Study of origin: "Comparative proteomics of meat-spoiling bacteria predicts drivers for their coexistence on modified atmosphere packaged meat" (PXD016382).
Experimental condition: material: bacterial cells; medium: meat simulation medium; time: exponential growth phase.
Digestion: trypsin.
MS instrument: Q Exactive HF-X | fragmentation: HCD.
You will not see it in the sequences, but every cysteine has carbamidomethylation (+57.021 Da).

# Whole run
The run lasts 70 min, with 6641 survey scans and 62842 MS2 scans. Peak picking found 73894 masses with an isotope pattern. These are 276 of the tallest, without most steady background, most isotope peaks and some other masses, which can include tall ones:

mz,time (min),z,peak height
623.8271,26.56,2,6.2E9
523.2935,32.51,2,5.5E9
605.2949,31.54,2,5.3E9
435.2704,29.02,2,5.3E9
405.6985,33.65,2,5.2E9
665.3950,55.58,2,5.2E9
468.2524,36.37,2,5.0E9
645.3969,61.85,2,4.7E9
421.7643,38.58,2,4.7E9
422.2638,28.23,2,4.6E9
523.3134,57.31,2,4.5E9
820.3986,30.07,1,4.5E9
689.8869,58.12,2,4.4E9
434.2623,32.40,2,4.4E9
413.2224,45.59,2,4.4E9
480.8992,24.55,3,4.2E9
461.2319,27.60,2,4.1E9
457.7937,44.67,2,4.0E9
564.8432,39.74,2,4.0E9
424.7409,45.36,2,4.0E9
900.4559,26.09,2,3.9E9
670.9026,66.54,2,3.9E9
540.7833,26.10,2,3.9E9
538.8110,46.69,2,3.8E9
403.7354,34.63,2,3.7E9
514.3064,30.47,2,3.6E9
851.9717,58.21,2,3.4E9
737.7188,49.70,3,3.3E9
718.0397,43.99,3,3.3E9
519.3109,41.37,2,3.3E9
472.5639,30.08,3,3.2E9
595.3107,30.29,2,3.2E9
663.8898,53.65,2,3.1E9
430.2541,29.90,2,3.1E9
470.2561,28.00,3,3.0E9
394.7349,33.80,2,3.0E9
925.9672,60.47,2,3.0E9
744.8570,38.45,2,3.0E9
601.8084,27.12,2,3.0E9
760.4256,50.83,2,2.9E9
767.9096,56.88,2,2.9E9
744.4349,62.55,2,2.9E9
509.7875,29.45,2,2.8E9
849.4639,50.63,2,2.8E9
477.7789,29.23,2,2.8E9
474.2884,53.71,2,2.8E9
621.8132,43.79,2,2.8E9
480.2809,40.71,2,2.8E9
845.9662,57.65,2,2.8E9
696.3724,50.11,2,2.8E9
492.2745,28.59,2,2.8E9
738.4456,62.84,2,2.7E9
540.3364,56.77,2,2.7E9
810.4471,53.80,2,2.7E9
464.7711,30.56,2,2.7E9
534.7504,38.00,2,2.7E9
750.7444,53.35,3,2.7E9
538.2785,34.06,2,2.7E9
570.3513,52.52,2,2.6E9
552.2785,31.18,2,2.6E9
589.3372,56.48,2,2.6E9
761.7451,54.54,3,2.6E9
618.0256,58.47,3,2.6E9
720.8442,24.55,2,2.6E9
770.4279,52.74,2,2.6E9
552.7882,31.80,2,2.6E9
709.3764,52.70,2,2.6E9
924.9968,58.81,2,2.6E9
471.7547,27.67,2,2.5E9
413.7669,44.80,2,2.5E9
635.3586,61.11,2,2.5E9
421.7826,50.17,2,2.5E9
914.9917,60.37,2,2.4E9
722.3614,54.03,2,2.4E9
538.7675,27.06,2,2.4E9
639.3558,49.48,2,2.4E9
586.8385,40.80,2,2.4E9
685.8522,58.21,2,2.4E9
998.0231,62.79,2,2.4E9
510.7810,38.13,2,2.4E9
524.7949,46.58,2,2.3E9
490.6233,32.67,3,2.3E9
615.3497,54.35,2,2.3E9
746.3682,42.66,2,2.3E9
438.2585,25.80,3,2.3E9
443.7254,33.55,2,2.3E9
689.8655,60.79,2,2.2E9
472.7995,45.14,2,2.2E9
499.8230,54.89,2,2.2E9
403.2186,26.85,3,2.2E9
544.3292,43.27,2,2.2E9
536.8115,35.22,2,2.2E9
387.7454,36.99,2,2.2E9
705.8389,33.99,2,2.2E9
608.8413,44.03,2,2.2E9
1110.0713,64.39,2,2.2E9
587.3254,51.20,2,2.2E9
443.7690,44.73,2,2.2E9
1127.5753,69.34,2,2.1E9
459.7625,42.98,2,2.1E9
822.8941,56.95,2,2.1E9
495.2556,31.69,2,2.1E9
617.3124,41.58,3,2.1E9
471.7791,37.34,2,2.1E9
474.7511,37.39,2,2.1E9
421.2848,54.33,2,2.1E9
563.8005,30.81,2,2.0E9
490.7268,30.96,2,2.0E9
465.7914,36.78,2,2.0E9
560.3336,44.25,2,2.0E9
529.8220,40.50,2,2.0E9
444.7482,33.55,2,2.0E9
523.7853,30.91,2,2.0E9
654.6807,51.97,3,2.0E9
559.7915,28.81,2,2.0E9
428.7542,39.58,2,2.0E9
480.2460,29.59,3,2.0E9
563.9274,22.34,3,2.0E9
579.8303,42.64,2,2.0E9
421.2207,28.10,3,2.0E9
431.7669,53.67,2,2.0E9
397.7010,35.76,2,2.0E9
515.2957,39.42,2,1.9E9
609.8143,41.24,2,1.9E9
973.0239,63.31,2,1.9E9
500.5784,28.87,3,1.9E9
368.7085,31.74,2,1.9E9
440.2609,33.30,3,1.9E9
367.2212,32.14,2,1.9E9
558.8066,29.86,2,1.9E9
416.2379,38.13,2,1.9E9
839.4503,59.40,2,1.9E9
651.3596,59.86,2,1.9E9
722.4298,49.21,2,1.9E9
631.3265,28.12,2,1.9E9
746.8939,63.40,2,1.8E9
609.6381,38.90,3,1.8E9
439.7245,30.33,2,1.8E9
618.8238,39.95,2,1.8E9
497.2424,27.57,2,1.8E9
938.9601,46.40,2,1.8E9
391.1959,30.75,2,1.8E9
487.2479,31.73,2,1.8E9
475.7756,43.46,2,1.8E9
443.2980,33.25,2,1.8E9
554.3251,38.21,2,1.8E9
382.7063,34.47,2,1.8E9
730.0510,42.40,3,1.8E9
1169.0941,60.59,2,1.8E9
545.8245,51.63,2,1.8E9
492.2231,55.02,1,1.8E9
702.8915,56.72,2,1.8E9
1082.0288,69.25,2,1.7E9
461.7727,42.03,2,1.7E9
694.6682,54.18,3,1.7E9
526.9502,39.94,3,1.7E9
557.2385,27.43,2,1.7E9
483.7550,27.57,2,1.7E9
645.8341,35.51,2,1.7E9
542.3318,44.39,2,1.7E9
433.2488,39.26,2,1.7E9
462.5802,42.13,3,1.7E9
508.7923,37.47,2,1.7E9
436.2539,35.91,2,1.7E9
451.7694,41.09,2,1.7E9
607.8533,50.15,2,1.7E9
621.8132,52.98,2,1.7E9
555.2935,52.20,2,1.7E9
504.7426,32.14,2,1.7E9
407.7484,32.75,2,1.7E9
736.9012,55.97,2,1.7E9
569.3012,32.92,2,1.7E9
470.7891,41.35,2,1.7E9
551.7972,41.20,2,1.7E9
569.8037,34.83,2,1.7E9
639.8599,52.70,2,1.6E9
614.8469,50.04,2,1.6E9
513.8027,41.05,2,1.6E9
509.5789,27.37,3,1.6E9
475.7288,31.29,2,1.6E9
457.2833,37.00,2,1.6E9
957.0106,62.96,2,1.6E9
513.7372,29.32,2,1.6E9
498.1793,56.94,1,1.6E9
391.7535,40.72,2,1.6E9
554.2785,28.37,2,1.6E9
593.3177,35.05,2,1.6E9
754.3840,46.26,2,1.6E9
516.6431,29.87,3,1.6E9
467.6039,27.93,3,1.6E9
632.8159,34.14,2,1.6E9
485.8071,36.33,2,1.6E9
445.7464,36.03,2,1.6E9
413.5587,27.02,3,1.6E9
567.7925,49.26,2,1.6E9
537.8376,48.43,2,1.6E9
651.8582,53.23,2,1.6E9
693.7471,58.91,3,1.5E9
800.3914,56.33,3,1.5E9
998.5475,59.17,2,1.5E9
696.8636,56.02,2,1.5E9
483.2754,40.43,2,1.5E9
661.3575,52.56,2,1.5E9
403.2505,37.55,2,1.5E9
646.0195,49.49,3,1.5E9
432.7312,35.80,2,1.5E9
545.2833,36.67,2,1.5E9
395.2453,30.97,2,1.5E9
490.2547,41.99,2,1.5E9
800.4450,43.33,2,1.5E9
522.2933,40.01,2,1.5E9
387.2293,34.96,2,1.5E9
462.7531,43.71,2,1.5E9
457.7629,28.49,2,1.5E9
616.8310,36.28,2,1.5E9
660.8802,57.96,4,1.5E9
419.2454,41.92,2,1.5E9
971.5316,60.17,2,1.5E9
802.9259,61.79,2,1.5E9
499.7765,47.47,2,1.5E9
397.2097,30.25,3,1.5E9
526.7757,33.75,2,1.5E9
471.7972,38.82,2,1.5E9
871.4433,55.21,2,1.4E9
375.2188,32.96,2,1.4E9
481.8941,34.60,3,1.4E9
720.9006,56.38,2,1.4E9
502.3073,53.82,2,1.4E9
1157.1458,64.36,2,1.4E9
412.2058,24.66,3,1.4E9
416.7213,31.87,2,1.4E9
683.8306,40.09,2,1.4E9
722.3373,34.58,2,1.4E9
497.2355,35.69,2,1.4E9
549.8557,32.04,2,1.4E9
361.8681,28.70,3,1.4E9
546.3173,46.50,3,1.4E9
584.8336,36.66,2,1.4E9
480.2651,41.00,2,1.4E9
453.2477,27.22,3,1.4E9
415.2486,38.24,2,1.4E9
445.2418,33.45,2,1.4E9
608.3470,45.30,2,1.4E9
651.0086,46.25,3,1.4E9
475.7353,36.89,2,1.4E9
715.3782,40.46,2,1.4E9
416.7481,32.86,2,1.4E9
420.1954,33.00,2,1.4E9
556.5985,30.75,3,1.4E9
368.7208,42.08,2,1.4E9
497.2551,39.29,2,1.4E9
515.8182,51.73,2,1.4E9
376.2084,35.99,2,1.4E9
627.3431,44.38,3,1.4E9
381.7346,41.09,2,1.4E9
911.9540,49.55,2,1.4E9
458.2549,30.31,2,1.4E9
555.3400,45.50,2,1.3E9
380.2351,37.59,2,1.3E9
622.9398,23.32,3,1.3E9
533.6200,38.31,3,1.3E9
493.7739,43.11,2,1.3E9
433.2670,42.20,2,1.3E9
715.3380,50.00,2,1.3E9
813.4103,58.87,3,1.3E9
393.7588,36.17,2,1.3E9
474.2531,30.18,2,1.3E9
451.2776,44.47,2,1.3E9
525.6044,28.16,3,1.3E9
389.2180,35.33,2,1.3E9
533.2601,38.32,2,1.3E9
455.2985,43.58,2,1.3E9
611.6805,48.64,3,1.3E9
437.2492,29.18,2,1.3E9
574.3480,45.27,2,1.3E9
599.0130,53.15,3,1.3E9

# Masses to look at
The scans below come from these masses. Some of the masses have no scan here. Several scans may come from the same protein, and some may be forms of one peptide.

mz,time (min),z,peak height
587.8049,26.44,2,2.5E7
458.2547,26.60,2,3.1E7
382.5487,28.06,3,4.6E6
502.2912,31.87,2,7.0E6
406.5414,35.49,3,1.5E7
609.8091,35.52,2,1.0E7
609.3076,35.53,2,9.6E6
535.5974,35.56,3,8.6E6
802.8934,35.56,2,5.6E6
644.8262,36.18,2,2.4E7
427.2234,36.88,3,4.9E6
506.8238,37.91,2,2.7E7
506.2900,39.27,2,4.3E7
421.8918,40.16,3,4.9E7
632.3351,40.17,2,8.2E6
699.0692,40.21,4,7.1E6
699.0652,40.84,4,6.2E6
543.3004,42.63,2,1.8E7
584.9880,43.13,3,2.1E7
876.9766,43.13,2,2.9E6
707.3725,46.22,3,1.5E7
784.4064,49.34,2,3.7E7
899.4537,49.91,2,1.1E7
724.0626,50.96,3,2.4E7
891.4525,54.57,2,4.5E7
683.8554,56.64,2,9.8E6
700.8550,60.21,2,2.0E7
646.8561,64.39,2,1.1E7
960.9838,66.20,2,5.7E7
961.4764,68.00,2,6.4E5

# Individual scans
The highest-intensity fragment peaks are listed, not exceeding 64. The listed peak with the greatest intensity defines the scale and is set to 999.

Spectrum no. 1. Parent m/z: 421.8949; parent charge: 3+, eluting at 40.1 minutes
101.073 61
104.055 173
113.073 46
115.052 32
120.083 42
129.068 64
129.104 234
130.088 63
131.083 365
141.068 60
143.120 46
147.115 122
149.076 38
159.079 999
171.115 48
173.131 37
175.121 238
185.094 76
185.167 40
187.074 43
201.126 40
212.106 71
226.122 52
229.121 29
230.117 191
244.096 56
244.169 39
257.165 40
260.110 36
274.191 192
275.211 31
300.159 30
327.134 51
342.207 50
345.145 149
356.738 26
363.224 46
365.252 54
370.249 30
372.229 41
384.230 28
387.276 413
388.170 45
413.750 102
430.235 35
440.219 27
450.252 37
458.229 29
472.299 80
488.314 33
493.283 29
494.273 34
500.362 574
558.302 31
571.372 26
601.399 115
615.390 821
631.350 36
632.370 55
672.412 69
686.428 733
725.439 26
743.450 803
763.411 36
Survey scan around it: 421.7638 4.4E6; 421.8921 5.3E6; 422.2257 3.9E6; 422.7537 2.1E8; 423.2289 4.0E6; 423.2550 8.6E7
Rank 1: MQQLMDELKK (very likely, 90%)
Protein: ATP-dependent Clp protease ATP-binding subunit (RAK27_07460, A0AAW9K242)
Ion assignments:
  147.12 y1
  275.21 y2
  632.37 y5
  763.41 y6
  260.11 b2
  388.17 b3
  129.10 y1-H2O
  130.09 y1-NH3
  430.24 y7-NH3²⁺
  494.27 y8-NH3²⁺
  558.30 y9-NH3²⁺
  101.07 immonium Q
  104.06 immonium M
Looks chimeric with: TGADLLVR [z=2] - b2 159.08, y1 175.12, b3 230.12, y2 274.19, b4 345.15, y3 387.28, b5 458.23, y4 500.36, y5 615.39, y6 686.43, y7 743.45

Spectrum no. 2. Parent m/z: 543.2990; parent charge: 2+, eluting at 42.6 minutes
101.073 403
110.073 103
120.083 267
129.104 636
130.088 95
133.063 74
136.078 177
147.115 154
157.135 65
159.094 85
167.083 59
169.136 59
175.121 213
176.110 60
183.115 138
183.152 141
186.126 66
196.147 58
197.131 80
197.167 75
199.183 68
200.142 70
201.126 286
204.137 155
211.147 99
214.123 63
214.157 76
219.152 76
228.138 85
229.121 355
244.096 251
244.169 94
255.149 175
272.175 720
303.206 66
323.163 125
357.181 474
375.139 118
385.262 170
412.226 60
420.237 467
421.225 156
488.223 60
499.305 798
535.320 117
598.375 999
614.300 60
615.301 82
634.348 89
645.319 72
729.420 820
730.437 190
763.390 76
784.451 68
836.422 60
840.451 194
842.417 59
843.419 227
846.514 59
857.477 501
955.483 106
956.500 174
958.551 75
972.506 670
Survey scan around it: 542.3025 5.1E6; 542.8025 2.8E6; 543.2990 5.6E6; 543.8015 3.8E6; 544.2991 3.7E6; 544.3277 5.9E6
Rank 1: IDQMVNIPR (near certain, 99%)
Protein: Thiamine pyrophosphate-dependent dehydrogenase E1 component subunit alpha (RAK27_09520, A0AAW9K5G8)
Ion assignments:
  175.12 y1
  272.18 y2
  385.26 y3
  499.31 y4
  598.38 y5
  729.42 y6
  857.48 y7
  972.51 y8
  229.12 b2
  357.18 b3
  488.22 b4
  255.15 y2-NH3
  840.45 y7-NH3
  955.48 y8-NH3
  201.13 a2
  183.15 internal-IP-CO
  186.13 internal-VN-CO
  200.14 internal-NI-CO
  211.15 internal-IP
  214.12 internal-VN
  228.14 internal-NI
  244.10 internal-DQ
  375.14 internal-DQM
  101.07 immonium Q

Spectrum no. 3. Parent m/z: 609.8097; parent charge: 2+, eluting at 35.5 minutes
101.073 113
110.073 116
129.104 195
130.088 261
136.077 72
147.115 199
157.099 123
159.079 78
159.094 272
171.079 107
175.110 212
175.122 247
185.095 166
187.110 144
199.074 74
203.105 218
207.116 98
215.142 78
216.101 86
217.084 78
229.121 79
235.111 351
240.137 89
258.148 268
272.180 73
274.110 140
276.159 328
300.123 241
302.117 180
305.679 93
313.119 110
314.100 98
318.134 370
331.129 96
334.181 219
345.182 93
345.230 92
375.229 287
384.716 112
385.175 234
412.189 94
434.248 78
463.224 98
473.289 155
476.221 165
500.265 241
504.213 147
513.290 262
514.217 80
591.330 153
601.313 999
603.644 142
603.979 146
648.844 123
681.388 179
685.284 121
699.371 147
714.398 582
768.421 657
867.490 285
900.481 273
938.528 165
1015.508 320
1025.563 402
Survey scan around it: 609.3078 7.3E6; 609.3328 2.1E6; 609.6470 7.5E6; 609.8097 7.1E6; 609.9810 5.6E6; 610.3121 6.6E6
Rank 1: TTDWITSTHR with an M+1 precursor (near certain, 99%)
Protein: Thiamine pyrophosphate-dependent dehydrogenase E1 component subunit alpha (RAK27_09520, A0AAW9K5G8)
Ion assignments:
  175.12 y1
  500.27 y4
  601.31 y5
  714.40 y6
  900.48 y7
  1015.51 y8
  203.11 b2
  318.13 b3
  504.21 b4
  185.10 b2-H2O
  300.12 b3-H2O
  175.11 a2
  476.22 a4
  110.07 immonium H
  159.09 immonium W

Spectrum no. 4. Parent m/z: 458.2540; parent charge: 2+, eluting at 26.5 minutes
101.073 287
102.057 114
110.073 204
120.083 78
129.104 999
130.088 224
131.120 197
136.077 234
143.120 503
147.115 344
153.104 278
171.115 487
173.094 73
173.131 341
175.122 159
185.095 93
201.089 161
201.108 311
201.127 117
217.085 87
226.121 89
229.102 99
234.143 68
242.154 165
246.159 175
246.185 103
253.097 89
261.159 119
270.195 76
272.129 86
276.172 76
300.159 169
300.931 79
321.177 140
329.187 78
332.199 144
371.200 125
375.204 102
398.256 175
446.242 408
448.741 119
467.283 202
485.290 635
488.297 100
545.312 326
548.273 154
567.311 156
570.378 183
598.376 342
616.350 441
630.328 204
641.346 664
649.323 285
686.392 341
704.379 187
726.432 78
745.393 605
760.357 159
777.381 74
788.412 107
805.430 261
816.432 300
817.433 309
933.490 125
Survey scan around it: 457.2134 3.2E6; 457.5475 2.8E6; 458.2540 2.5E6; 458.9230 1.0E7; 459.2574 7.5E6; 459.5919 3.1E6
Rank 1: VAEAVAEAR (near certain, 99%)
Protein: Thiamine pyrophosphate-dependent dehydrogenase E1 component subunit alpha (RAK27_09520, A0AAW9K5G8)
Ion assignments:
  175.12 y1
  246.16 y2
  375.20 y3
  446.24 y4
  545.31 y5
  616.35 y6
  745.39 y7
  816.43 y8
  171.12 b2
  300.16 b3
  371.20 b4
  153.10 b2-H2O
  143.12 a2
  242.15 internal-AVA
  272.13 internal-AEA
  102.06 immonium E
  817.43 y8 13C

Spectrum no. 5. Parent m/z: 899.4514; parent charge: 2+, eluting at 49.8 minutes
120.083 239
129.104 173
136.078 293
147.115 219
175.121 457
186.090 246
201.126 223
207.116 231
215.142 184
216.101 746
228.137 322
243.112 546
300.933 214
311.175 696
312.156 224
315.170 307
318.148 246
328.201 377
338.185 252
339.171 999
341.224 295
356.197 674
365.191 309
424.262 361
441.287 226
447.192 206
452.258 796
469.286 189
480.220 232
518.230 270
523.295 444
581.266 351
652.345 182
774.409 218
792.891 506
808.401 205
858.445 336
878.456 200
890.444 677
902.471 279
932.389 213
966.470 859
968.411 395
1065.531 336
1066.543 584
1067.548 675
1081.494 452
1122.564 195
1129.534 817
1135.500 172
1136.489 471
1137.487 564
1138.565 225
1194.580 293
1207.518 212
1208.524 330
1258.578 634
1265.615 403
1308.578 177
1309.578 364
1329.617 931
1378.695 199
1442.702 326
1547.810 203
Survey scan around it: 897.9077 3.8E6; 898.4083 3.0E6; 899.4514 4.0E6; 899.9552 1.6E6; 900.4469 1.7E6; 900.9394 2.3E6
Rank 1: QGGLLAEYGTNLTDM(+15.99)AK (near certain, 99%)
Protein: ATP-dependent Clp protease ATP-binding subunit (RAK27_07460, A0AAW9K242)
Ion assignments:
  147.12 y1
  365.19 y3
  480.22 y4
  581.27 y5
  808.40 y7
  966.47 y9
  1129.53 y10
  1258.58 y11
  1329.62 y12
  1442.70 y13
  186.09 b2
  243.11 b3
  356.20 b4
  469.29 b5
  129.10 y1-H2O
  201.13 y2-NH3
  902.47 y9-CH4SO
  1065.53 y10-CH4SO
  1194.58 y11-CH4SO
  1265.62 y12-CH4SO
  1378.70 y13-CH4SO
  338.19 b4-H2O
  339.17 b4-NH3
  452.26 b5-NH3
  523.30 b6-NH3
  652.35 b7-NH3
  328.20 a4
  441.29 a5
  890.44 parent-H2O²⁺
  215.14 internal-LT
  216.10 internal-TN
  228.14 internal-NL
  341.22 internal-GGLL
  136.08 immonium Y

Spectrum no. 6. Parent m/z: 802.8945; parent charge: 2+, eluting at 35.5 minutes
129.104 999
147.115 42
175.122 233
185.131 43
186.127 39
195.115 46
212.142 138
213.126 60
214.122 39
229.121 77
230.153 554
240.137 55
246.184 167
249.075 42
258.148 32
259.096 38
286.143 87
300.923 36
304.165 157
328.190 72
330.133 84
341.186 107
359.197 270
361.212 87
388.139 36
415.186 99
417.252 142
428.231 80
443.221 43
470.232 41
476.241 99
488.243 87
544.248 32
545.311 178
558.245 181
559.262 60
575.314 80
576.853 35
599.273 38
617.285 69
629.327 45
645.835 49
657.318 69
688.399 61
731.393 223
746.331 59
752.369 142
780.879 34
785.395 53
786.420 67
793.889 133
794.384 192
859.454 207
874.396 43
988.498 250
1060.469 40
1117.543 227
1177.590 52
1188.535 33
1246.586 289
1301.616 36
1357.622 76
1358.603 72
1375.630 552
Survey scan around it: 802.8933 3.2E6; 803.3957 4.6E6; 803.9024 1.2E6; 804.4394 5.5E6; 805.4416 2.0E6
Rank 1: TKEEEEQWQIER (near certain, 99%)
Protein: Thiamine pyrophosphate-dependent dehydrogenase E1 component subunit alpha (RAK27_09520, A0AAW9K5G8)
Ion assignments:
  175.12 y1
  304.17 y2
  417.25 y3
  545.31 y4
  731.39 y5
  859.45 y6
  988.50 y7
  1117.54 y8
  1246.59 y9
  1375.63 y10
  752.37 y11²⁺
  230.15 b2
  359.20 b3
  488.24 b4
  617.29 b5
  746.33 b6
  874.40 b7
  1060.47 b8
  1188.54 b9
  1301.62 b10
  1357.62 y10-H2O
  1358.60 y10-NH3
  212.14 b2-H2O
  213.13 b2-NH3
  341.19 b3-H2O
  470.23 b4-H2O
  599.27 b5-H2O
  793.89 parent-H2O²⁺
  794.38 parent-NH3²⁺
  240.14 internal-KE-H2O
  258.15 internal-KE
  259.10 internal-EE
  388.14 internal-EEE

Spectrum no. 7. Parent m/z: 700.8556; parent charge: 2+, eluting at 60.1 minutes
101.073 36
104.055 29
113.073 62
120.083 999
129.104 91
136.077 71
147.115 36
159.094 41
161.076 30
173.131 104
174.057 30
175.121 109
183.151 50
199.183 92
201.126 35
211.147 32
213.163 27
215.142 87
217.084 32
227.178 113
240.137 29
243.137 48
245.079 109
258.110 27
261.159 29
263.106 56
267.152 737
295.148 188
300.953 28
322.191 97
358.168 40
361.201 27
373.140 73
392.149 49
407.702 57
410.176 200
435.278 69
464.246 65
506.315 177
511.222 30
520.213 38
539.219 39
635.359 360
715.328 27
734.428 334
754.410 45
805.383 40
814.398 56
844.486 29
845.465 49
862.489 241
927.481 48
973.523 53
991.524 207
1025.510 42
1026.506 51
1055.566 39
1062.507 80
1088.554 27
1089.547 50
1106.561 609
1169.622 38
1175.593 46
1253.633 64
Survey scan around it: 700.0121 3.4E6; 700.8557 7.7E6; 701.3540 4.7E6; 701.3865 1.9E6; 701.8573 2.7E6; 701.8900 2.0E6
Rank 1: FFDEQVEALFR (near certain, 99%)
Protein: Thiamine pyrophosphate-dependent dehydrogenase E1 component subunit alpha (RAK27_09520, A0AAW9K5G8)
Ion assignments:
  175.12 y1
  322.19 y2
  435.28 y3
  506.32 y4
  635.36 y5
  734.43 y6
  862.49 y7
  991.52 y8
  1106.56 y9
  1253.63 y10
  295.15 b2
  410.18 b3
  539.22 b4
  844.49 y7-H2O
  845.47 y7-NH3
  973.52 y8-H2O
  1088.55 y9-H2O
  267.15 a2
  511.22 a4
  217.08 internal-DE-CO
  245.08 internal-DE
  258.11 internal-EQ
  263.11 internal-FD
  373.14 internal-DEQ
  392.15 internal-FDE
  520.21 internal-FDEQ
  101.07 immonium Q
  120.08 immonium F

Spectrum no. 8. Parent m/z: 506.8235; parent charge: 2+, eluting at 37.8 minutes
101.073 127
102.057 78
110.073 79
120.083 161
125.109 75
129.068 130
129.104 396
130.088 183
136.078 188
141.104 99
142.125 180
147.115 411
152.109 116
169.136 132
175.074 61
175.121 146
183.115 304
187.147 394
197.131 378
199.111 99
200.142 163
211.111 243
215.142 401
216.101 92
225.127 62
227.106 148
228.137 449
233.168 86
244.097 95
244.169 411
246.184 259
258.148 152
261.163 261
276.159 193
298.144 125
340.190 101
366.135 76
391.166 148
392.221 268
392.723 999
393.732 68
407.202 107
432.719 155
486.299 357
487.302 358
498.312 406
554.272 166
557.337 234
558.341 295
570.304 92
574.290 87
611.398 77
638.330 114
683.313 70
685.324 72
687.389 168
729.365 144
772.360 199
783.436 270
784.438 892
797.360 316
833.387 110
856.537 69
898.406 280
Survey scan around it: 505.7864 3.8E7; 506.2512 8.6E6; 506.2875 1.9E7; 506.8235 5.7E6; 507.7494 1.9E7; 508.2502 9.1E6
Rank 1: RVIEILNR (very likely, 90%)
Protein: ATP-dependent Clp protease ATP-binding subunit (RAK27_07460, A0AAW9K242)
Ion assignments:
  175.12 y1
  856.54 y7
  498.31 b4
  611.40 b5

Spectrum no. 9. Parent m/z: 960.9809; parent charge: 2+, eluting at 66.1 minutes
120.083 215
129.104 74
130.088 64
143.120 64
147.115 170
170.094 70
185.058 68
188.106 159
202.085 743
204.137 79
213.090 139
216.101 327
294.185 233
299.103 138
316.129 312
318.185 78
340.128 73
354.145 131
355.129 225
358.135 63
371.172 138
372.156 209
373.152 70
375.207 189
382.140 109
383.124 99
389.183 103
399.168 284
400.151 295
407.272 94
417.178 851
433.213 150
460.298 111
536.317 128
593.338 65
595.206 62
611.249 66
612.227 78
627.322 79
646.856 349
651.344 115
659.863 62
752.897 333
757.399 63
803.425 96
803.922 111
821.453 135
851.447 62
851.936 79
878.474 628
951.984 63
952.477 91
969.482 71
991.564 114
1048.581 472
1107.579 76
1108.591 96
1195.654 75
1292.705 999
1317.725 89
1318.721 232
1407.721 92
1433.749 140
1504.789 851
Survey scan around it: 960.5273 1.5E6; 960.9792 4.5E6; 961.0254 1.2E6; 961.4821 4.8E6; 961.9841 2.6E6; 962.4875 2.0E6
Rank 1: SNNTPDPFGLGGLDELFK (near certain, 99%)
Protein: ATP-dependent Clp protease ATP-binding subunit (RAK27_07460, A0AAW9K242)
Ion assignments:
  147.12 y1
  294.19 y2
  407.27 y3
  536.32 y4
  651.34 y5
  821.45 y7
  878.47 y8
  991.56 y9
  1048.58 y10
  1195.65 y11
  1292.71 y12
  646.86 y12²⁺
  1504.79 y14
  752.90 y14²⁺
  803.43 y15²⁺
  202.09 b2
  316.13 b3
  417.18 b4
  129.10 y1-H2O
  130.09 y1-NH3
  851.45 y16-H2O²⁺
  851.94 y16-NH3²⁺
  185.06 b2-NH3
  299.10 b3-NH3
  399.17 b4-H2O
  400.15 b4-NH3
  611.25 b6-H2O
  389.18 a4
  951.98 parent-H2O²⁺
  952.48 parent-NH3²⁺
  188.11 internal-NT-CO
  213.09 internal-PD
  216.10 internal-NT
  318.19 internal-FGL
  375.21 internal-FGLG
  627.32 internal-PDPFGL
  120.08 immonium F
  803.92 y15²⁺ 13C

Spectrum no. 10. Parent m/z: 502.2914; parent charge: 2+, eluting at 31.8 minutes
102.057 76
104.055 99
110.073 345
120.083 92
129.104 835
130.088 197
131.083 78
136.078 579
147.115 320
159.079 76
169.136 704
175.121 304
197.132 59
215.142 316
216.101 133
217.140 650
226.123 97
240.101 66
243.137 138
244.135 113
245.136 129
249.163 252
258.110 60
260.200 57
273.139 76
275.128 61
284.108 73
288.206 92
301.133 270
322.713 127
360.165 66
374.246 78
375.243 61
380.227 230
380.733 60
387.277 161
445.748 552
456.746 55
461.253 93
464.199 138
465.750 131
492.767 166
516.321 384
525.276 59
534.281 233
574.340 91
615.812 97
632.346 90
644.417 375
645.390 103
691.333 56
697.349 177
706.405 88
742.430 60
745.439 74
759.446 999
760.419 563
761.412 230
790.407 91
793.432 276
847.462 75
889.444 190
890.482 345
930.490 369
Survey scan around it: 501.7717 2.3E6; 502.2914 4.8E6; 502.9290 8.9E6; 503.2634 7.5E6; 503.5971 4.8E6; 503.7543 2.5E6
Rank 1: LMDKEVIR (near certain, 99%)
Protein: ATP-dependent Clp protease ATP-binding subunit (RAK27_07460, A0AAW9K242)
Ion assignments:
  175.12 y1
  288.21 y2
  387.28 y3
  516.32 y4
  644.42 y5
  322.71 y5²⁺
  759.45 y6
  380.23 y6²⁺
  890.48 y7
  445.75 y7²⁺
  245.14 b2
  360.17 b3
  217.14 a2
  102.06 immonium E
  104.06 immonium M

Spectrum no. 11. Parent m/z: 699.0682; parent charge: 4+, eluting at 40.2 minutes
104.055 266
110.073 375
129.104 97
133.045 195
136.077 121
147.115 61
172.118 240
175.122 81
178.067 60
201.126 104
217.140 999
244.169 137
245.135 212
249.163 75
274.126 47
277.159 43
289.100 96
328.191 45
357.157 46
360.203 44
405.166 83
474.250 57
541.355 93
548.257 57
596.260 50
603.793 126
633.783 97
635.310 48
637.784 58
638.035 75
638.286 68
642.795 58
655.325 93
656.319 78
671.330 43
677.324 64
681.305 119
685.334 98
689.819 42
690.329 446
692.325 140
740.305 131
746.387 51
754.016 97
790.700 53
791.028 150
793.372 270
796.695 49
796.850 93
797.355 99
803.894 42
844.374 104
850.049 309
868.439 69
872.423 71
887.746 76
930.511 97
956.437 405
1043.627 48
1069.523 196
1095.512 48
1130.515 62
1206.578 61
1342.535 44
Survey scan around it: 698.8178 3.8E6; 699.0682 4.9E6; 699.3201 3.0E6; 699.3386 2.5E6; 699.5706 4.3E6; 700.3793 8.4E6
Rank 1: MLCQNCNQHDATIHLYTSMNGQR with an M+1 precursor (very likely, 95%)
Protein: ATP-dependent Clp protease ATP-binding subunit (RAK27_07460, A0AAW9K242)
Ion assignments:
  175.12 y1
  360.20 y3
  474.25 y4
  692.33 y6
  793.37 y7
  956.44 y8
  1069.52 y9
  1206.58 y10
  603.79 y10²⁺
  746.39 y13²⁺
  803.89 y14²⁺
  872.42 y15²⁺
  1130.52 y19²⁺
  754.02 y19³⁺
  796.70 y20³⁺
  850.05 y21³⁺
  637.78 y21⁴⁺
  887.75 y22³⁺
  245.14 b2
  405.17 b3
  217.14 a2
  249.16 internal-LY-CO
  274.13 internal-LC
  277.16 internal-LY
  289.10 internal-CQ
  104.06 immonium M
  110.07 immonium H
  133.05 immonium C(cam)
  136.08 immonium Y
  638.04 y21⁴⁺ 13C
  638.29 y21⁴⁺ 13C2

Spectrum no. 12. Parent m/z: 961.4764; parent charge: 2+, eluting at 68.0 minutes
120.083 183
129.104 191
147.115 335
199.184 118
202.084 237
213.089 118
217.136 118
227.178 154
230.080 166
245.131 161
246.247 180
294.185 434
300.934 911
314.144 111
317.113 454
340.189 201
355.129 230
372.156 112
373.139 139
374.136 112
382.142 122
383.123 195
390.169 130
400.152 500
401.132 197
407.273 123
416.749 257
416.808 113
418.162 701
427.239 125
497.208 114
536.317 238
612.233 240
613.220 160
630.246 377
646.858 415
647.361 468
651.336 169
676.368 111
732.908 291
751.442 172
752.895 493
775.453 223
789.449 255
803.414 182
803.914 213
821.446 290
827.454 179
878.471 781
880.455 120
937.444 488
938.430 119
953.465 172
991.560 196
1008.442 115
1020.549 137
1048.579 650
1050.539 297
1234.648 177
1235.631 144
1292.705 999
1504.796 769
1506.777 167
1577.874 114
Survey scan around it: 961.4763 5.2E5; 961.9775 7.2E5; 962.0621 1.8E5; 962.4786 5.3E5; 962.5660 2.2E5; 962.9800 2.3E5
Compared with scan 9, this peptide measures about 0.99 Da heavier. The peaks in common include scan 9's y8, y9, y10, y12, y12²⁺, y14, y14²⁺ and y15²⁺. Moved by the same mass: scan 9's b3 to 317.11, b4 to 418.16.
Rank 1: SNN(+0.98)TPDPFGLGGLDELFK (likely, 70%); else SN(+0.98)NTPDPFGLGGLDELFK (long shot, 25%)
Protein: ATP-dependent Clp protease ATP-binding subunit (RAK27_07460, A0AAW9K242)
Ion assignments for the first candidate:
  147.12 y1
  294.19 y2
  407.27 y3
  536.32 y4
  651.34 y5
  821.45 y7
  878.47 y8
  991.56 y9
  1048.58 y10
  1292.71 y12
  646.86 y12²⁺
  1504.80 y14
  752.90 y14²⁺
  803.41 y15²⁺
  202.08 b2
  317.11 b3
  418.16 b4
  630.25 b6
  129.10 y1-H2O
  400.15 b4-H2O
  401.13 b4-NH3
  497.21 b5-H2O
  612.23 b6-H2O
  613.22 b6-NH3
  390.17 a4
  213.09 internal-PD
  217.14 internal-PF-CO
  230.08 internal-NN(+0.98)
  245.13 internal-PF
  120.08 immonium F
  647.36 y12²⁺ 13C
  803.91 y15²⁺ 13C

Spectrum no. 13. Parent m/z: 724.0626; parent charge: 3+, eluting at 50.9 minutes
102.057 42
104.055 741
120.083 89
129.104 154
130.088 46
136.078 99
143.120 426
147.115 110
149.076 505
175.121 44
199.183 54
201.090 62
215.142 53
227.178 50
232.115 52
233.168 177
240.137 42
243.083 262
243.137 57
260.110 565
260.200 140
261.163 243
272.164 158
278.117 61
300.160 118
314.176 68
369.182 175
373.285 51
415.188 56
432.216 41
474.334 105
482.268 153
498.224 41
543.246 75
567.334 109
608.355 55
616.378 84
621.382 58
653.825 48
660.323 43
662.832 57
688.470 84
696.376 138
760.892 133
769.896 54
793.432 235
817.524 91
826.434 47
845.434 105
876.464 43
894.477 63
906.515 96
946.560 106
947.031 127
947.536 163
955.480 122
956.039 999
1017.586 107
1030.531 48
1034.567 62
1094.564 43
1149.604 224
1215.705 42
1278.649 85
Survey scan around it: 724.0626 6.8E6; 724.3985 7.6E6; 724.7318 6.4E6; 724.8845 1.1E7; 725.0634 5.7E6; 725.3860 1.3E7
Rank 1: MQPVRVDEPTAEETITILK (near certain, 99%)
Protein: ATP-dependent Clp protease ATP-binding subunit (RAK27_07460, A0AAW9K242)
Ion assignments:
  147.12 y1
  260.20 y2
  373.29 y3
  474.33 y4
  688.47 y6
  946.56 y8
  1215.71 y11
  608.36 y11²⁺
  956.04 y17²⁺
  260.11 b2
  826.43 b7
  955.48 b8
  129.10 y1-H2O
  130.09 y1-NH3
  947.03 y17-H2O²⁺
  243.08 b2-NH3
  232.12 a2
  199.18 internal-IL-CO
  201.09 internal-AE
  215.14 internal-TI
  227.18 internal-IL
  567.33 internal-PVRVD
  696.38 internal-PVRVDE
  102.06 immonium E
  104.06 immonium M
  947.54 y17-H2O²⁺ 13C

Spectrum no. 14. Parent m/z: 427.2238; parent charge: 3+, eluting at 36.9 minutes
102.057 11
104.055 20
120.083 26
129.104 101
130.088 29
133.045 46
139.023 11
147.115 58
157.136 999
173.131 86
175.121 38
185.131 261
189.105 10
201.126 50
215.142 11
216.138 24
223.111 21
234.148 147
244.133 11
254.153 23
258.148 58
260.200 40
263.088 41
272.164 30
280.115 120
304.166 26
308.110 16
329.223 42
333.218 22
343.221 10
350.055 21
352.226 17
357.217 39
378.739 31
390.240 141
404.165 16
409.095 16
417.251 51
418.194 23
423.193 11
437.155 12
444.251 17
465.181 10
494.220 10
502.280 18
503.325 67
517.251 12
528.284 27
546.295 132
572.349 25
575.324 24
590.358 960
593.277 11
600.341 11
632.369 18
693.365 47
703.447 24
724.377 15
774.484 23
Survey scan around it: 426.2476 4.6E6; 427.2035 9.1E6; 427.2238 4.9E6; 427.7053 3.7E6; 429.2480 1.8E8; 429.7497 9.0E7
Compared with scan 1, the neutral mass is about 15.99 Da heavier. Recurring here: scan 1's y1 and y5. Shifted by that mass: that scan's b3 to 404.17.
Rank 1: M(+15.99)QQLMDELKK (likely, 75%); else MQQLM(+15.99)DELKK (long shot, 15%)
Protein: ATP-dependent Clp protease ATP-binding subunit (RAK27_07460, A0AAW9K242)
Ion assignments for the first candidate:
  147.12 y1
  632.37 y5
  404.17 b3
  517.25 b4
  130.09 y1-NH3
  104.06 immonium M

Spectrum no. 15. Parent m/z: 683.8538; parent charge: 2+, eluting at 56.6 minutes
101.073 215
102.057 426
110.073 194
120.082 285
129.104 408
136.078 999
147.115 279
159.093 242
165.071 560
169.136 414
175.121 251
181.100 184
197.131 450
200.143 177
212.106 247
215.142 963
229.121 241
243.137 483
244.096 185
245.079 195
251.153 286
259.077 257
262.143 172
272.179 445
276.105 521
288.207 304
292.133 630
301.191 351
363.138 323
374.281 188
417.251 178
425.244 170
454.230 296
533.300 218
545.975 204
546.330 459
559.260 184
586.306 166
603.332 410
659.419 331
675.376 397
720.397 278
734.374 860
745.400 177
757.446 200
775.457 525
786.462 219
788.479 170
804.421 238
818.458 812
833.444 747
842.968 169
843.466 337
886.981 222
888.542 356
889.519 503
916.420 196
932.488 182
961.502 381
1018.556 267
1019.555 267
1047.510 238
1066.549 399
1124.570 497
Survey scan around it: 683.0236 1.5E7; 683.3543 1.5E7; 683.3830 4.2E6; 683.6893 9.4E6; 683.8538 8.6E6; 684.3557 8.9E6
Rank 1: EIYQVMWEIR (near certain, 99%)
Protein: Thiamine pyrophosphate-dependent dehydrogenase E1 component subunit alpha (RAK27_09520, A0AAW9K5G8)
Ion assignments:
  175.12 y1
  288.21 y2
  417.25 y3
  603.33 y4
  734.37 y5
  833.44 y6
  961.50 y7
  1124.57 y8
  243.14 b2
  586.31 y4-NH3
  102.06 a1
  215.14 a2
  101.07 immonium Q
  136.08 immonium Y
  159.09 immonium W
Looks chimeric with: M(+15.99)QSPVLDELETEIGDKVK [z=3] - y1 147.12, b2 276.11, b3 363.14, y3 374.28, y5 546.33, b5 559.26, y6 659.42, b8 916.42, y9 1018.56

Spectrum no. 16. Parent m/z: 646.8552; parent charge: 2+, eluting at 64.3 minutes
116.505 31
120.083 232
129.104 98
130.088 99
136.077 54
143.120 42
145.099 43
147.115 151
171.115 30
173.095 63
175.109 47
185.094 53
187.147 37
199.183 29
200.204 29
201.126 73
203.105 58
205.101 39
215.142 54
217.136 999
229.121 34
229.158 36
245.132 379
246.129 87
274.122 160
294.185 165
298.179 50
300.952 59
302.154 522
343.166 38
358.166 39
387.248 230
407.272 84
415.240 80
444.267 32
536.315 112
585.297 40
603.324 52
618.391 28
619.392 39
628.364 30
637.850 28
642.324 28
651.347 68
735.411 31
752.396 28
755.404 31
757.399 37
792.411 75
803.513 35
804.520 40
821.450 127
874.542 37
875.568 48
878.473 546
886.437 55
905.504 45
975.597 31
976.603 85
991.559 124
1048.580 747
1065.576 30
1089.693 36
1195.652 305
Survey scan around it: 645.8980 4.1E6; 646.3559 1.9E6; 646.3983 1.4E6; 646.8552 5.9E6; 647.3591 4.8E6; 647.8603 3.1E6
Compared with scan 9, the neutral mass is about 628.25 Da lighter. The peaks in common include that scan's y3, y4, y5, y7, y8, y9, y10 and y11.
Rank 1: PFGLGGLDELFK (near certain, 99%)
Protein: ATP-dependent Clp protease ATP-binding subunit (RAK27_07460, A0AAW9K242)
Ion assignments:
  147.12 y1
  294.19 y2
  407.27 y3
  536.32 y4
  651.35 y5
  821.45 y7
  878.47 y8
  991.56 y9
  1048.58 y10
  1195.65 y11
  245.13 b2
  302.15 b3
  415.24 b4
  757.40 b8
  886.44 b9
  129.10 y1-H2O
  130.09 y1-NH3
  217.14 a2
  637.85 parent-H2O²⁺
  143.12 internal-GL-CO
  171.12 internal-GL
  201.13 internal-LD-CO
  205.10 internal-FG
  229.12 internal-LD
  343.17 internal-GGLD
  358.17 internal-LDE
  120.08 immonium F

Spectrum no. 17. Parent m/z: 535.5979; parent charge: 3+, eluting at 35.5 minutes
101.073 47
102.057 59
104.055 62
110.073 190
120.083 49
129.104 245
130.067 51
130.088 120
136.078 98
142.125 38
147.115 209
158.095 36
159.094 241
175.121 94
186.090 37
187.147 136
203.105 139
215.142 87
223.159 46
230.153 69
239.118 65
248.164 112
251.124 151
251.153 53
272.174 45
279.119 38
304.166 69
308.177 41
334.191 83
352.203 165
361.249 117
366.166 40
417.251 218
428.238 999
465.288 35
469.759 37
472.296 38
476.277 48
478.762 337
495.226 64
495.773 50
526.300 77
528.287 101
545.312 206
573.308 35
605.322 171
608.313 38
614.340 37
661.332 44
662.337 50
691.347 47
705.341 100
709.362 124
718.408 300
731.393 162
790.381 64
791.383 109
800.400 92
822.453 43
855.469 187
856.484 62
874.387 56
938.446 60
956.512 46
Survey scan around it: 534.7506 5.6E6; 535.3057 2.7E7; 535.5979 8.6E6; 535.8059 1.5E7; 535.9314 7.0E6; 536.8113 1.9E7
Same neutral mass as scan 6, in a different charge state and at about the same time. Recurring here: that scan's b2, b7, y1, y2, y3, y4 and y5.
Rank 1: TKEEEEQWQIER (near certain, 99%)
Protein: Thiamine pyrophosphate-dependent dehydrogenase E1 component subunit alpha (RAK27_09520, A0AAW9K5G8)
Ion assignments:
  175.12 y1
  304.17 y2
  417.25 y3
  545.31 y4
  731.39 y5
  230.15 b2
  874.39 b7
  158.10 y1-NH3
  528.29 y4-NH3
  101.07 immonium Q
  102.06 immonium E
  159.09 immonium W
Looks chimeric with: LTHIEDLTK [z=2] - y1 147.12, b2 215.14, y2 248.16, b3 352.20, y3 361.25, b4 465.29, y4 476.28, y5 605.32, b6 709.36, y6 718.41, y7 855.47, y8 956.51

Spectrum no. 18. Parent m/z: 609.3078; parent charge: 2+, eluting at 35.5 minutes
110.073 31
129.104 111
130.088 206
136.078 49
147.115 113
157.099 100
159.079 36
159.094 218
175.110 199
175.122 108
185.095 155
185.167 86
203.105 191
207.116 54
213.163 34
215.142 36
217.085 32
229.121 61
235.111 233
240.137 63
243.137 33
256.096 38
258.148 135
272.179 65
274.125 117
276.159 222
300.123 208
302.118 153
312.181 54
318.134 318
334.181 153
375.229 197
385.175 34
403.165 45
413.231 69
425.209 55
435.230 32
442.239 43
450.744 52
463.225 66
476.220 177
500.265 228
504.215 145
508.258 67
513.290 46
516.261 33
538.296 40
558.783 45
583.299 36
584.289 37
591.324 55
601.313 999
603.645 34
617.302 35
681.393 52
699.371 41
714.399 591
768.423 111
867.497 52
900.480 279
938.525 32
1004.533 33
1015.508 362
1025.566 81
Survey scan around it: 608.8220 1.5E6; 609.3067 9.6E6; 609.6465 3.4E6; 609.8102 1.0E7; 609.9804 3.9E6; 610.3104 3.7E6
Rank 1: TTDWITSTHR (near certain, 99%)
Protein: Thiamine pyrophosphate-dependent dehydrogenase E1 component subunit alpha (RAK27_09520, A0AAW9K5G8)
Ion assignments:
  175.12 y1
  312.18 y2
  413.23 y3
  500.27 y4
  601.31 y5
  714.40 y6
  900.48 y7
  450.74 y7²⁺
  1015.51 y8
  508.26 y8²⁺
  558.78 y9²⁺
  203.11 b2
  318.13 b3
  504.22 b4
  617.30 b5
  583.30 y5-H2O
  584.29 y5-NH3
  185.10 b2-H2O
  300.12 b3-H2O
  175.11 a2
  476.22 a4
  215.14 internal-IT
  217.09 internal-TD
  274.13 internal-DW-CO
  302.12 internal-DW
  403.17 internal-TDW
  110.07 immonium H
  159.09 immonium W

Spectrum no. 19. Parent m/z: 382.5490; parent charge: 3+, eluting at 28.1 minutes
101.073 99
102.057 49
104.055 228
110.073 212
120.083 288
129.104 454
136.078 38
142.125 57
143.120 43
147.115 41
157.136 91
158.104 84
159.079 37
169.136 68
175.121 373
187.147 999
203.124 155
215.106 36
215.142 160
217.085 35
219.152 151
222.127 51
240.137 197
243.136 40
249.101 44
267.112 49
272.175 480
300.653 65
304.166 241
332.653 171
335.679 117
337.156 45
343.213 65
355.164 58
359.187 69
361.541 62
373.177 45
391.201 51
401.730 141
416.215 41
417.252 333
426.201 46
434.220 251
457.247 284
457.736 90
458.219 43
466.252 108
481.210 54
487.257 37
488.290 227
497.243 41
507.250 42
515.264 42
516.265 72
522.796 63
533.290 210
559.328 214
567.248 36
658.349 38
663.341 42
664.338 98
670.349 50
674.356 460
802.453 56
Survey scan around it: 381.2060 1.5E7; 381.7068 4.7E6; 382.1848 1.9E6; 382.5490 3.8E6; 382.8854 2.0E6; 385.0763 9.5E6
Rank 1: TIEKDAALER (near certain, 99%)
Protein: ATP-dependent Clp protease ATP-binding subunit (RAK27_07460, A0AAW9K242)
Ion assignments:
  175.12 y1
  304.17 y2
  417.25 y3
  488.29 y4
  559.33 y5
  674.36 y6
  802.45 y7
  401.73 y7²⁺
  466.25 y8²⁺
  522.80 y9²⁺
  215.14 b2
  658.35 b6
  457.25 y8-H2O²⁺
  457.74 y8-NH3²⁺
  187.15 a2
  243.14 internal-IE
  355.16 internal-EKD-H2O
  373.18 internal-EKD
  102.06 immonium E

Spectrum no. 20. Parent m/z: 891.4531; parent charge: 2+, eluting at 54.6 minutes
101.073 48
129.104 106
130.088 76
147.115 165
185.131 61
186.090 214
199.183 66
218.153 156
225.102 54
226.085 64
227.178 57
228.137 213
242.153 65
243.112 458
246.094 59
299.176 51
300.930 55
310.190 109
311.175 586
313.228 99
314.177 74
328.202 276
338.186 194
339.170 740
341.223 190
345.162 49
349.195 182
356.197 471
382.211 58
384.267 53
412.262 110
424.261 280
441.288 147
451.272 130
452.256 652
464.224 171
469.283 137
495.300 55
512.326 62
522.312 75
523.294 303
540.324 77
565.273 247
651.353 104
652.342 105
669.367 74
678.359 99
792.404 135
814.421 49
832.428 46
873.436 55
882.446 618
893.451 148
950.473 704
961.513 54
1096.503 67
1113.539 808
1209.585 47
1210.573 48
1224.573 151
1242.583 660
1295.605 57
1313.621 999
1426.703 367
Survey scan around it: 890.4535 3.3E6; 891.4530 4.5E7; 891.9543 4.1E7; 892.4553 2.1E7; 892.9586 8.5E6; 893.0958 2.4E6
Compared with scan 5, the neutral mass is about 16.00 Da lighter. Shared peaks include scan 5's b2, b3, b4, b5 and y1. Shifted by that mass: scan 5's y3 to 349.20, y4 to 464.22, y5 to 565.27, y7 to 792.40, y9 to 950.47.
Rank 1: QGGLLAEYGTNLTDMAK (near certain, 99%)
Protein: ATP-dependent Clp protease ATP-binding subunit (RAK27_07460, A0AAW9K242)
Ion assignments:
  147.12 y1
  218.15 y2
  349.20 y3
  464.22 y4
  565.27 y5
  678.36 y6
  792.40 y7
  893.45 y8
  950.47 y9
  1113.54 y10
  1242.58 y11
  1313.62 y12
  1426.70 y13
  186.09 b2
  243.11 b3
  356.20 b4
  469.28 b5
  540.32 b6
  669.37 b7
  832.43 b8
  129.10 y1-H2O
  130.09 y1-NH3
  1096.50 y10-NH3
  1224.57 y11-H2O
  1295.61 y12-H2O
  225.10 b3-H2O
  226.09 b3-NH3
  338.19 b4-H2O
  339.17 b4-NH3
  451.27 b5-H2O
  452.26 b5-NH3
  522.31 b6-H2O
  523.29 b6-NH3
  651.35 b7-H2O
  652.34 b7-NH3
  814.42 b8-H2O
  101.07 a1
  328.20 a4
  441.29 a5
  512.33 a6
  882.45 parent-H2O²⁺
  185.13 internal-LA
  199.18 internal-LL-CO
  227.18 internal-LL
  228.14 internal-NL
  314.18 internal-LAE
  341.22 internal-GGLL

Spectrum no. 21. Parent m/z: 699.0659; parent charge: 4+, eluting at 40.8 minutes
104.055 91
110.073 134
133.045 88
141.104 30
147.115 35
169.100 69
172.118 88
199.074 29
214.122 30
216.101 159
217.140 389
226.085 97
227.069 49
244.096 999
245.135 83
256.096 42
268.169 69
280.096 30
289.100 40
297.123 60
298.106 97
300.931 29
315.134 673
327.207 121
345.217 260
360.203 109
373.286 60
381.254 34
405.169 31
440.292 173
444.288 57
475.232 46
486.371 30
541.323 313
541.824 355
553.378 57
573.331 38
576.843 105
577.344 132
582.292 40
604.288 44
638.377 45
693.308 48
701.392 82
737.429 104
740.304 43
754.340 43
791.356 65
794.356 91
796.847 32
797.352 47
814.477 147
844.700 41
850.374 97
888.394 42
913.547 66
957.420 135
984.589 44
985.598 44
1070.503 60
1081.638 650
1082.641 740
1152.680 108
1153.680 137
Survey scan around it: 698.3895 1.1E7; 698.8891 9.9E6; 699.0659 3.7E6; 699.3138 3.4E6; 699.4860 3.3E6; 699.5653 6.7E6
Rank 1: MLCQNCNQHDATIHLYTSMN(+0.98)GQR (very likely, 90%)
Protein: ATP-dependent Clp protease ATP-binding subunit (RAK27_07460, A0AAW9K242)
Ion assignments:
  360.20 y3
  475.23 y4
  693.31 y6
  794.36 y7
  957.42 y8
  1070.50 y9
  604.29 y10²⁺
  754.34 y19³⁺
  850.37 y21³⁺
  245.14 b2
  405.17 b3
  217.14 a2
  104.06 immonium M
  110.07 immonium H
  133.05 immonium C(cam)

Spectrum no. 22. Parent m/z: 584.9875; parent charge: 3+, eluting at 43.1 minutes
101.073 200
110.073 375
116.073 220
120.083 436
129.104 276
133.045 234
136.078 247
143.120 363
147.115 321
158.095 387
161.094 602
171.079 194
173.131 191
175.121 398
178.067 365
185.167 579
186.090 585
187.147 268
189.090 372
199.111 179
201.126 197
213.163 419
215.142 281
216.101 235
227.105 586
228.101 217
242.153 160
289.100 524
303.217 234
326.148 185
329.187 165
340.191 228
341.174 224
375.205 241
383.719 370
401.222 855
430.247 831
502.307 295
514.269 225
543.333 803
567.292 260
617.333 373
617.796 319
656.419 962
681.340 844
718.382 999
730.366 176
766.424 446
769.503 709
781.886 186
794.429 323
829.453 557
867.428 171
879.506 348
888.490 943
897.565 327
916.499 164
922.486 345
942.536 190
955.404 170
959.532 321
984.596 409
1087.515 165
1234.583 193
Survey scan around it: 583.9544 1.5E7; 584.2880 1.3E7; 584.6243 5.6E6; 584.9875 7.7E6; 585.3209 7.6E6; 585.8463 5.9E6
Rank 1: TSHIQNLAGLTDNQLK (near certain, 99%)
Protein: Thiamine pyrophosphate-dependent dehydrogenase E1 component subunit alpha (RAK27_09520, A0AAW9K5G8)
Ion assignments:
  147.12 y1
  502.31 y4
  617.33 y5
  718.38 y6
  888.49 y8
  959.53 y9
  189.09 b2
  326.15 b3
  567.29 b5
  681.34 b6
  341.17 b6²⁺
  794.43 b7
  922.49 b9
  129.10 y1-H2O
  171.08 b2-H2O
  161.09 a2
  242.15 internal-LAG
  101.07 immonium Q
  110.07 immonium H

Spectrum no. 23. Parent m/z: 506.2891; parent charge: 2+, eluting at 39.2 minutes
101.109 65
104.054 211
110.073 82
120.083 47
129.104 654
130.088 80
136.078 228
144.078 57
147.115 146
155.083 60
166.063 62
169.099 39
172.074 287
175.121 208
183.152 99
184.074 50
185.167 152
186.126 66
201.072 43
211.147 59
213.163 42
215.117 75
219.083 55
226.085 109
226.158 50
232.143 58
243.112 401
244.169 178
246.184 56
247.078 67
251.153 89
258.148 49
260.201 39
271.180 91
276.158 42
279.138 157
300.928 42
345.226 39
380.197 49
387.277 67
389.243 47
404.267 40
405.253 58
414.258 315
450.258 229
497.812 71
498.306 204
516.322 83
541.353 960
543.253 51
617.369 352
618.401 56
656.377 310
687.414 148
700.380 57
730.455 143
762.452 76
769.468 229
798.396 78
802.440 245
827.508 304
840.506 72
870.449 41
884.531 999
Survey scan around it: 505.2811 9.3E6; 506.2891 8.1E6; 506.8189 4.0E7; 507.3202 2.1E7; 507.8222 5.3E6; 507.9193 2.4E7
Rank 1: NGAIDPVIGR (near certain, 99%)
Protein: ATP-dependent Clp protease ATP-binding subunit (RAK27_07460, A0AAW9K242)
Ion assignments:
  175.12 y1
  232.14 y2
  345.23 y3
  541.35 y5
  271.18 y5²⁺
  656.38 y6
  769.47 y7
  840.51 y8
  172.07 b2
  243.11 b3
  226.09 b3-NH3
  144.08 a2
  215.12 a3
Looks chimeric with: KGPLTEVLR [z=2] - b2 186.13, y3 387.28, y4 516.32, y5 617.37, y6 730.46, y7 827.51, y8 884.53

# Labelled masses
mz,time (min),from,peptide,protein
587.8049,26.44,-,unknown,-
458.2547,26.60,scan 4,VAEAVAEAR,Thiamine pyrophosphate-dependent dehydrogenase E1 component subunit alpha (A0AAW9K5G8)
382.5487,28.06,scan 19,TIEKDAALER,ATP-dependent Clp protease ATP-binding subunit (A0AAW9K242)
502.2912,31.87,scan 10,LMDKEVIR,ATP-dependent Clp protease ATP-binding subunit (A0AAW9K242)
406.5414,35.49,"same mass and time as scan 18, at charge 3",TTDWITSTHR,Thiamine pyrophosphate-dependent dehydrogenase E1 component subunit alpha (A0AAW9K5G8)
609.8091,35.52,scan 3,TTDWITSTHR with an M+1 precursor,Thiamine pyrophosphate-dependent dehydrogenase E1 component subunit alpha (A0AAW9K5G8)
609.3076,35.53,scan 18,TTDWITSTHR,Thiamine pyrophosphate-dependent dehydrogenase E1 component subunit alpha (A0AAW9K5G8)
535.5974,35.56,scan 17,TKEEEEQWQIER,Thiamine pyrophosphate-dependent dehydrogenase E1 component subunit alpha (A0AAW9K5G8)
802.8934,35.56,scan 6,TKEEEEQWQIER,Thiamine pyrophosphate-dependent dehydrogenase E1 component subunit alpha (A0AAW9K5G8)
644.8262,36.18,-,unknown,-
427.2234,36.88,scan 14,M(+15.99)QQLMDELKK (site uncertain),ATP-dependent Clp protease ATP-binding subunit (A0AAW9K242)
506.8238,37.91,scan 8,RVIEILNR,ATP-dependent Clp protease ATP-binding subunit (A0AAW9K242)
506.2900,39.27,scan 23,NGAIDPVIGR,ATP-dependent Clp protease ATP-binding subunit (A0AAW9K242)
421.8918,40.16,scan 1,MQQLMDELKK,ATP-dependent Clp protease ATP-binding subunit (A0AAW9K242)
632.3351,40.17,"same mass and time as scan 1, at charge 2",MQQLMDELKK,ATP-dependent Clp protease ATP-binding subunit (A0AAW9K242)
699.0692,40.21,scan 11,MLCQNCNQHDATIHLYTSMNGQR with an M+1 precursor,ATP-dependent Clp protease ATP-binding subunit (A0AAW9K242)
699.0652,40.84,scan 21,MLCQNCNQHDATIHLYTSMN(+0.98)GQR,ATP-dependent Clp protease ATP-binding subunit (A0AAW9K242)
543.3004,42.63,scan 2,IDQMVNIPR,Thiamine pyrophosphate-dependent dehydrogenase E1 component subunit alpha (A0AAW9K5G8)
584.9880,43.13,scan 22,TSHIQNLAGLTDNQLK,Thiamine pyrophosphate-dependent dehydrogenase E1 component subunit alpha (A0AAW9K5G8)
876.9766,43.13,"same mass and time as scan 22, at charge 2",TSHIQNLAGLTDNQLK,Thiamine pyrophosphate-dependent dehydrogenase E1 component subunit alpha (A0AAW9K5G8)
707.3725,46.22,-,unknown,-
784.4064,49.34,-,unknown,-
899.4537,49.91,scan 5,QGGLLAEYGTNLTDM(+15.99)AK,ATP-dependent Clp protease ATP-binding subunit (A0AAW9K242)
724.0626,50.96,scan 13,MQPVRVDEPTAEETITILK,ATP-dependent Clp protease ATP-binding subunit (A0AAW9K242)
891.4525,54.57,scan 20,QGGLLAEYGTNLTDMAK,ATP-dependent Clp protease ATP-binding subunit (A0AAW9K242)
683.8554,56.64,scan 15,EIYQVMWEIR,Thiamine pyrophosphate-dependent dehydrogenase E1 component subunit alpha (A0AAW9K5G8)
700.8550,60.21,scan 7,FFDEQVEALFR,Thiamine pyrophosphate-dependent dehydrogenase E1 component subunit alpha (A0AAW9K5G8)
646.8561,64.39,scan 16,PFGLGGLDELFK,ATP-dependent Clp protease ATP-binding subunit (A0AAW9K242)
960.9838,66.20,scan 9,SNNTPDPFGLGGLDELFK,ATP-dependent Clp protease ATP-binding subunit (A0AAW9K242)
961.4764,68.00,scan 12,SNN(+0.98)TPDPFGLGGLDELFK (site uncertain),ATP-dependent Clp protease ATP-binding subunit (A0AAW9K242)

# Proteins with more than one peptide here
- Scans 1, 5, 8, 9, 10, 11, 12, 13, 14, 16, 19, 20, 21 and 23: 10 peptides of ATP-dependent Clp protease ATP-binding subunit (RAK27_07460, A0AAW9K242). These scans cover residues 1-23, 50-67, 100-126, 132-139, 175-182, 202-211, 263-272 and 274-292 of its 748 residues.
- Scans 2, 3, 4, 6, 7, 15, 17, 18 and 22: 7 peptides of Thiamine pyrophosphate-dependent dehydrogenase E1 component subunit alpha (RAK27_09520, A0AAW9K5G8). These scans cover residues 2-38, 65-74, 190-198, 261-272 and 304-312 of its 329 residues.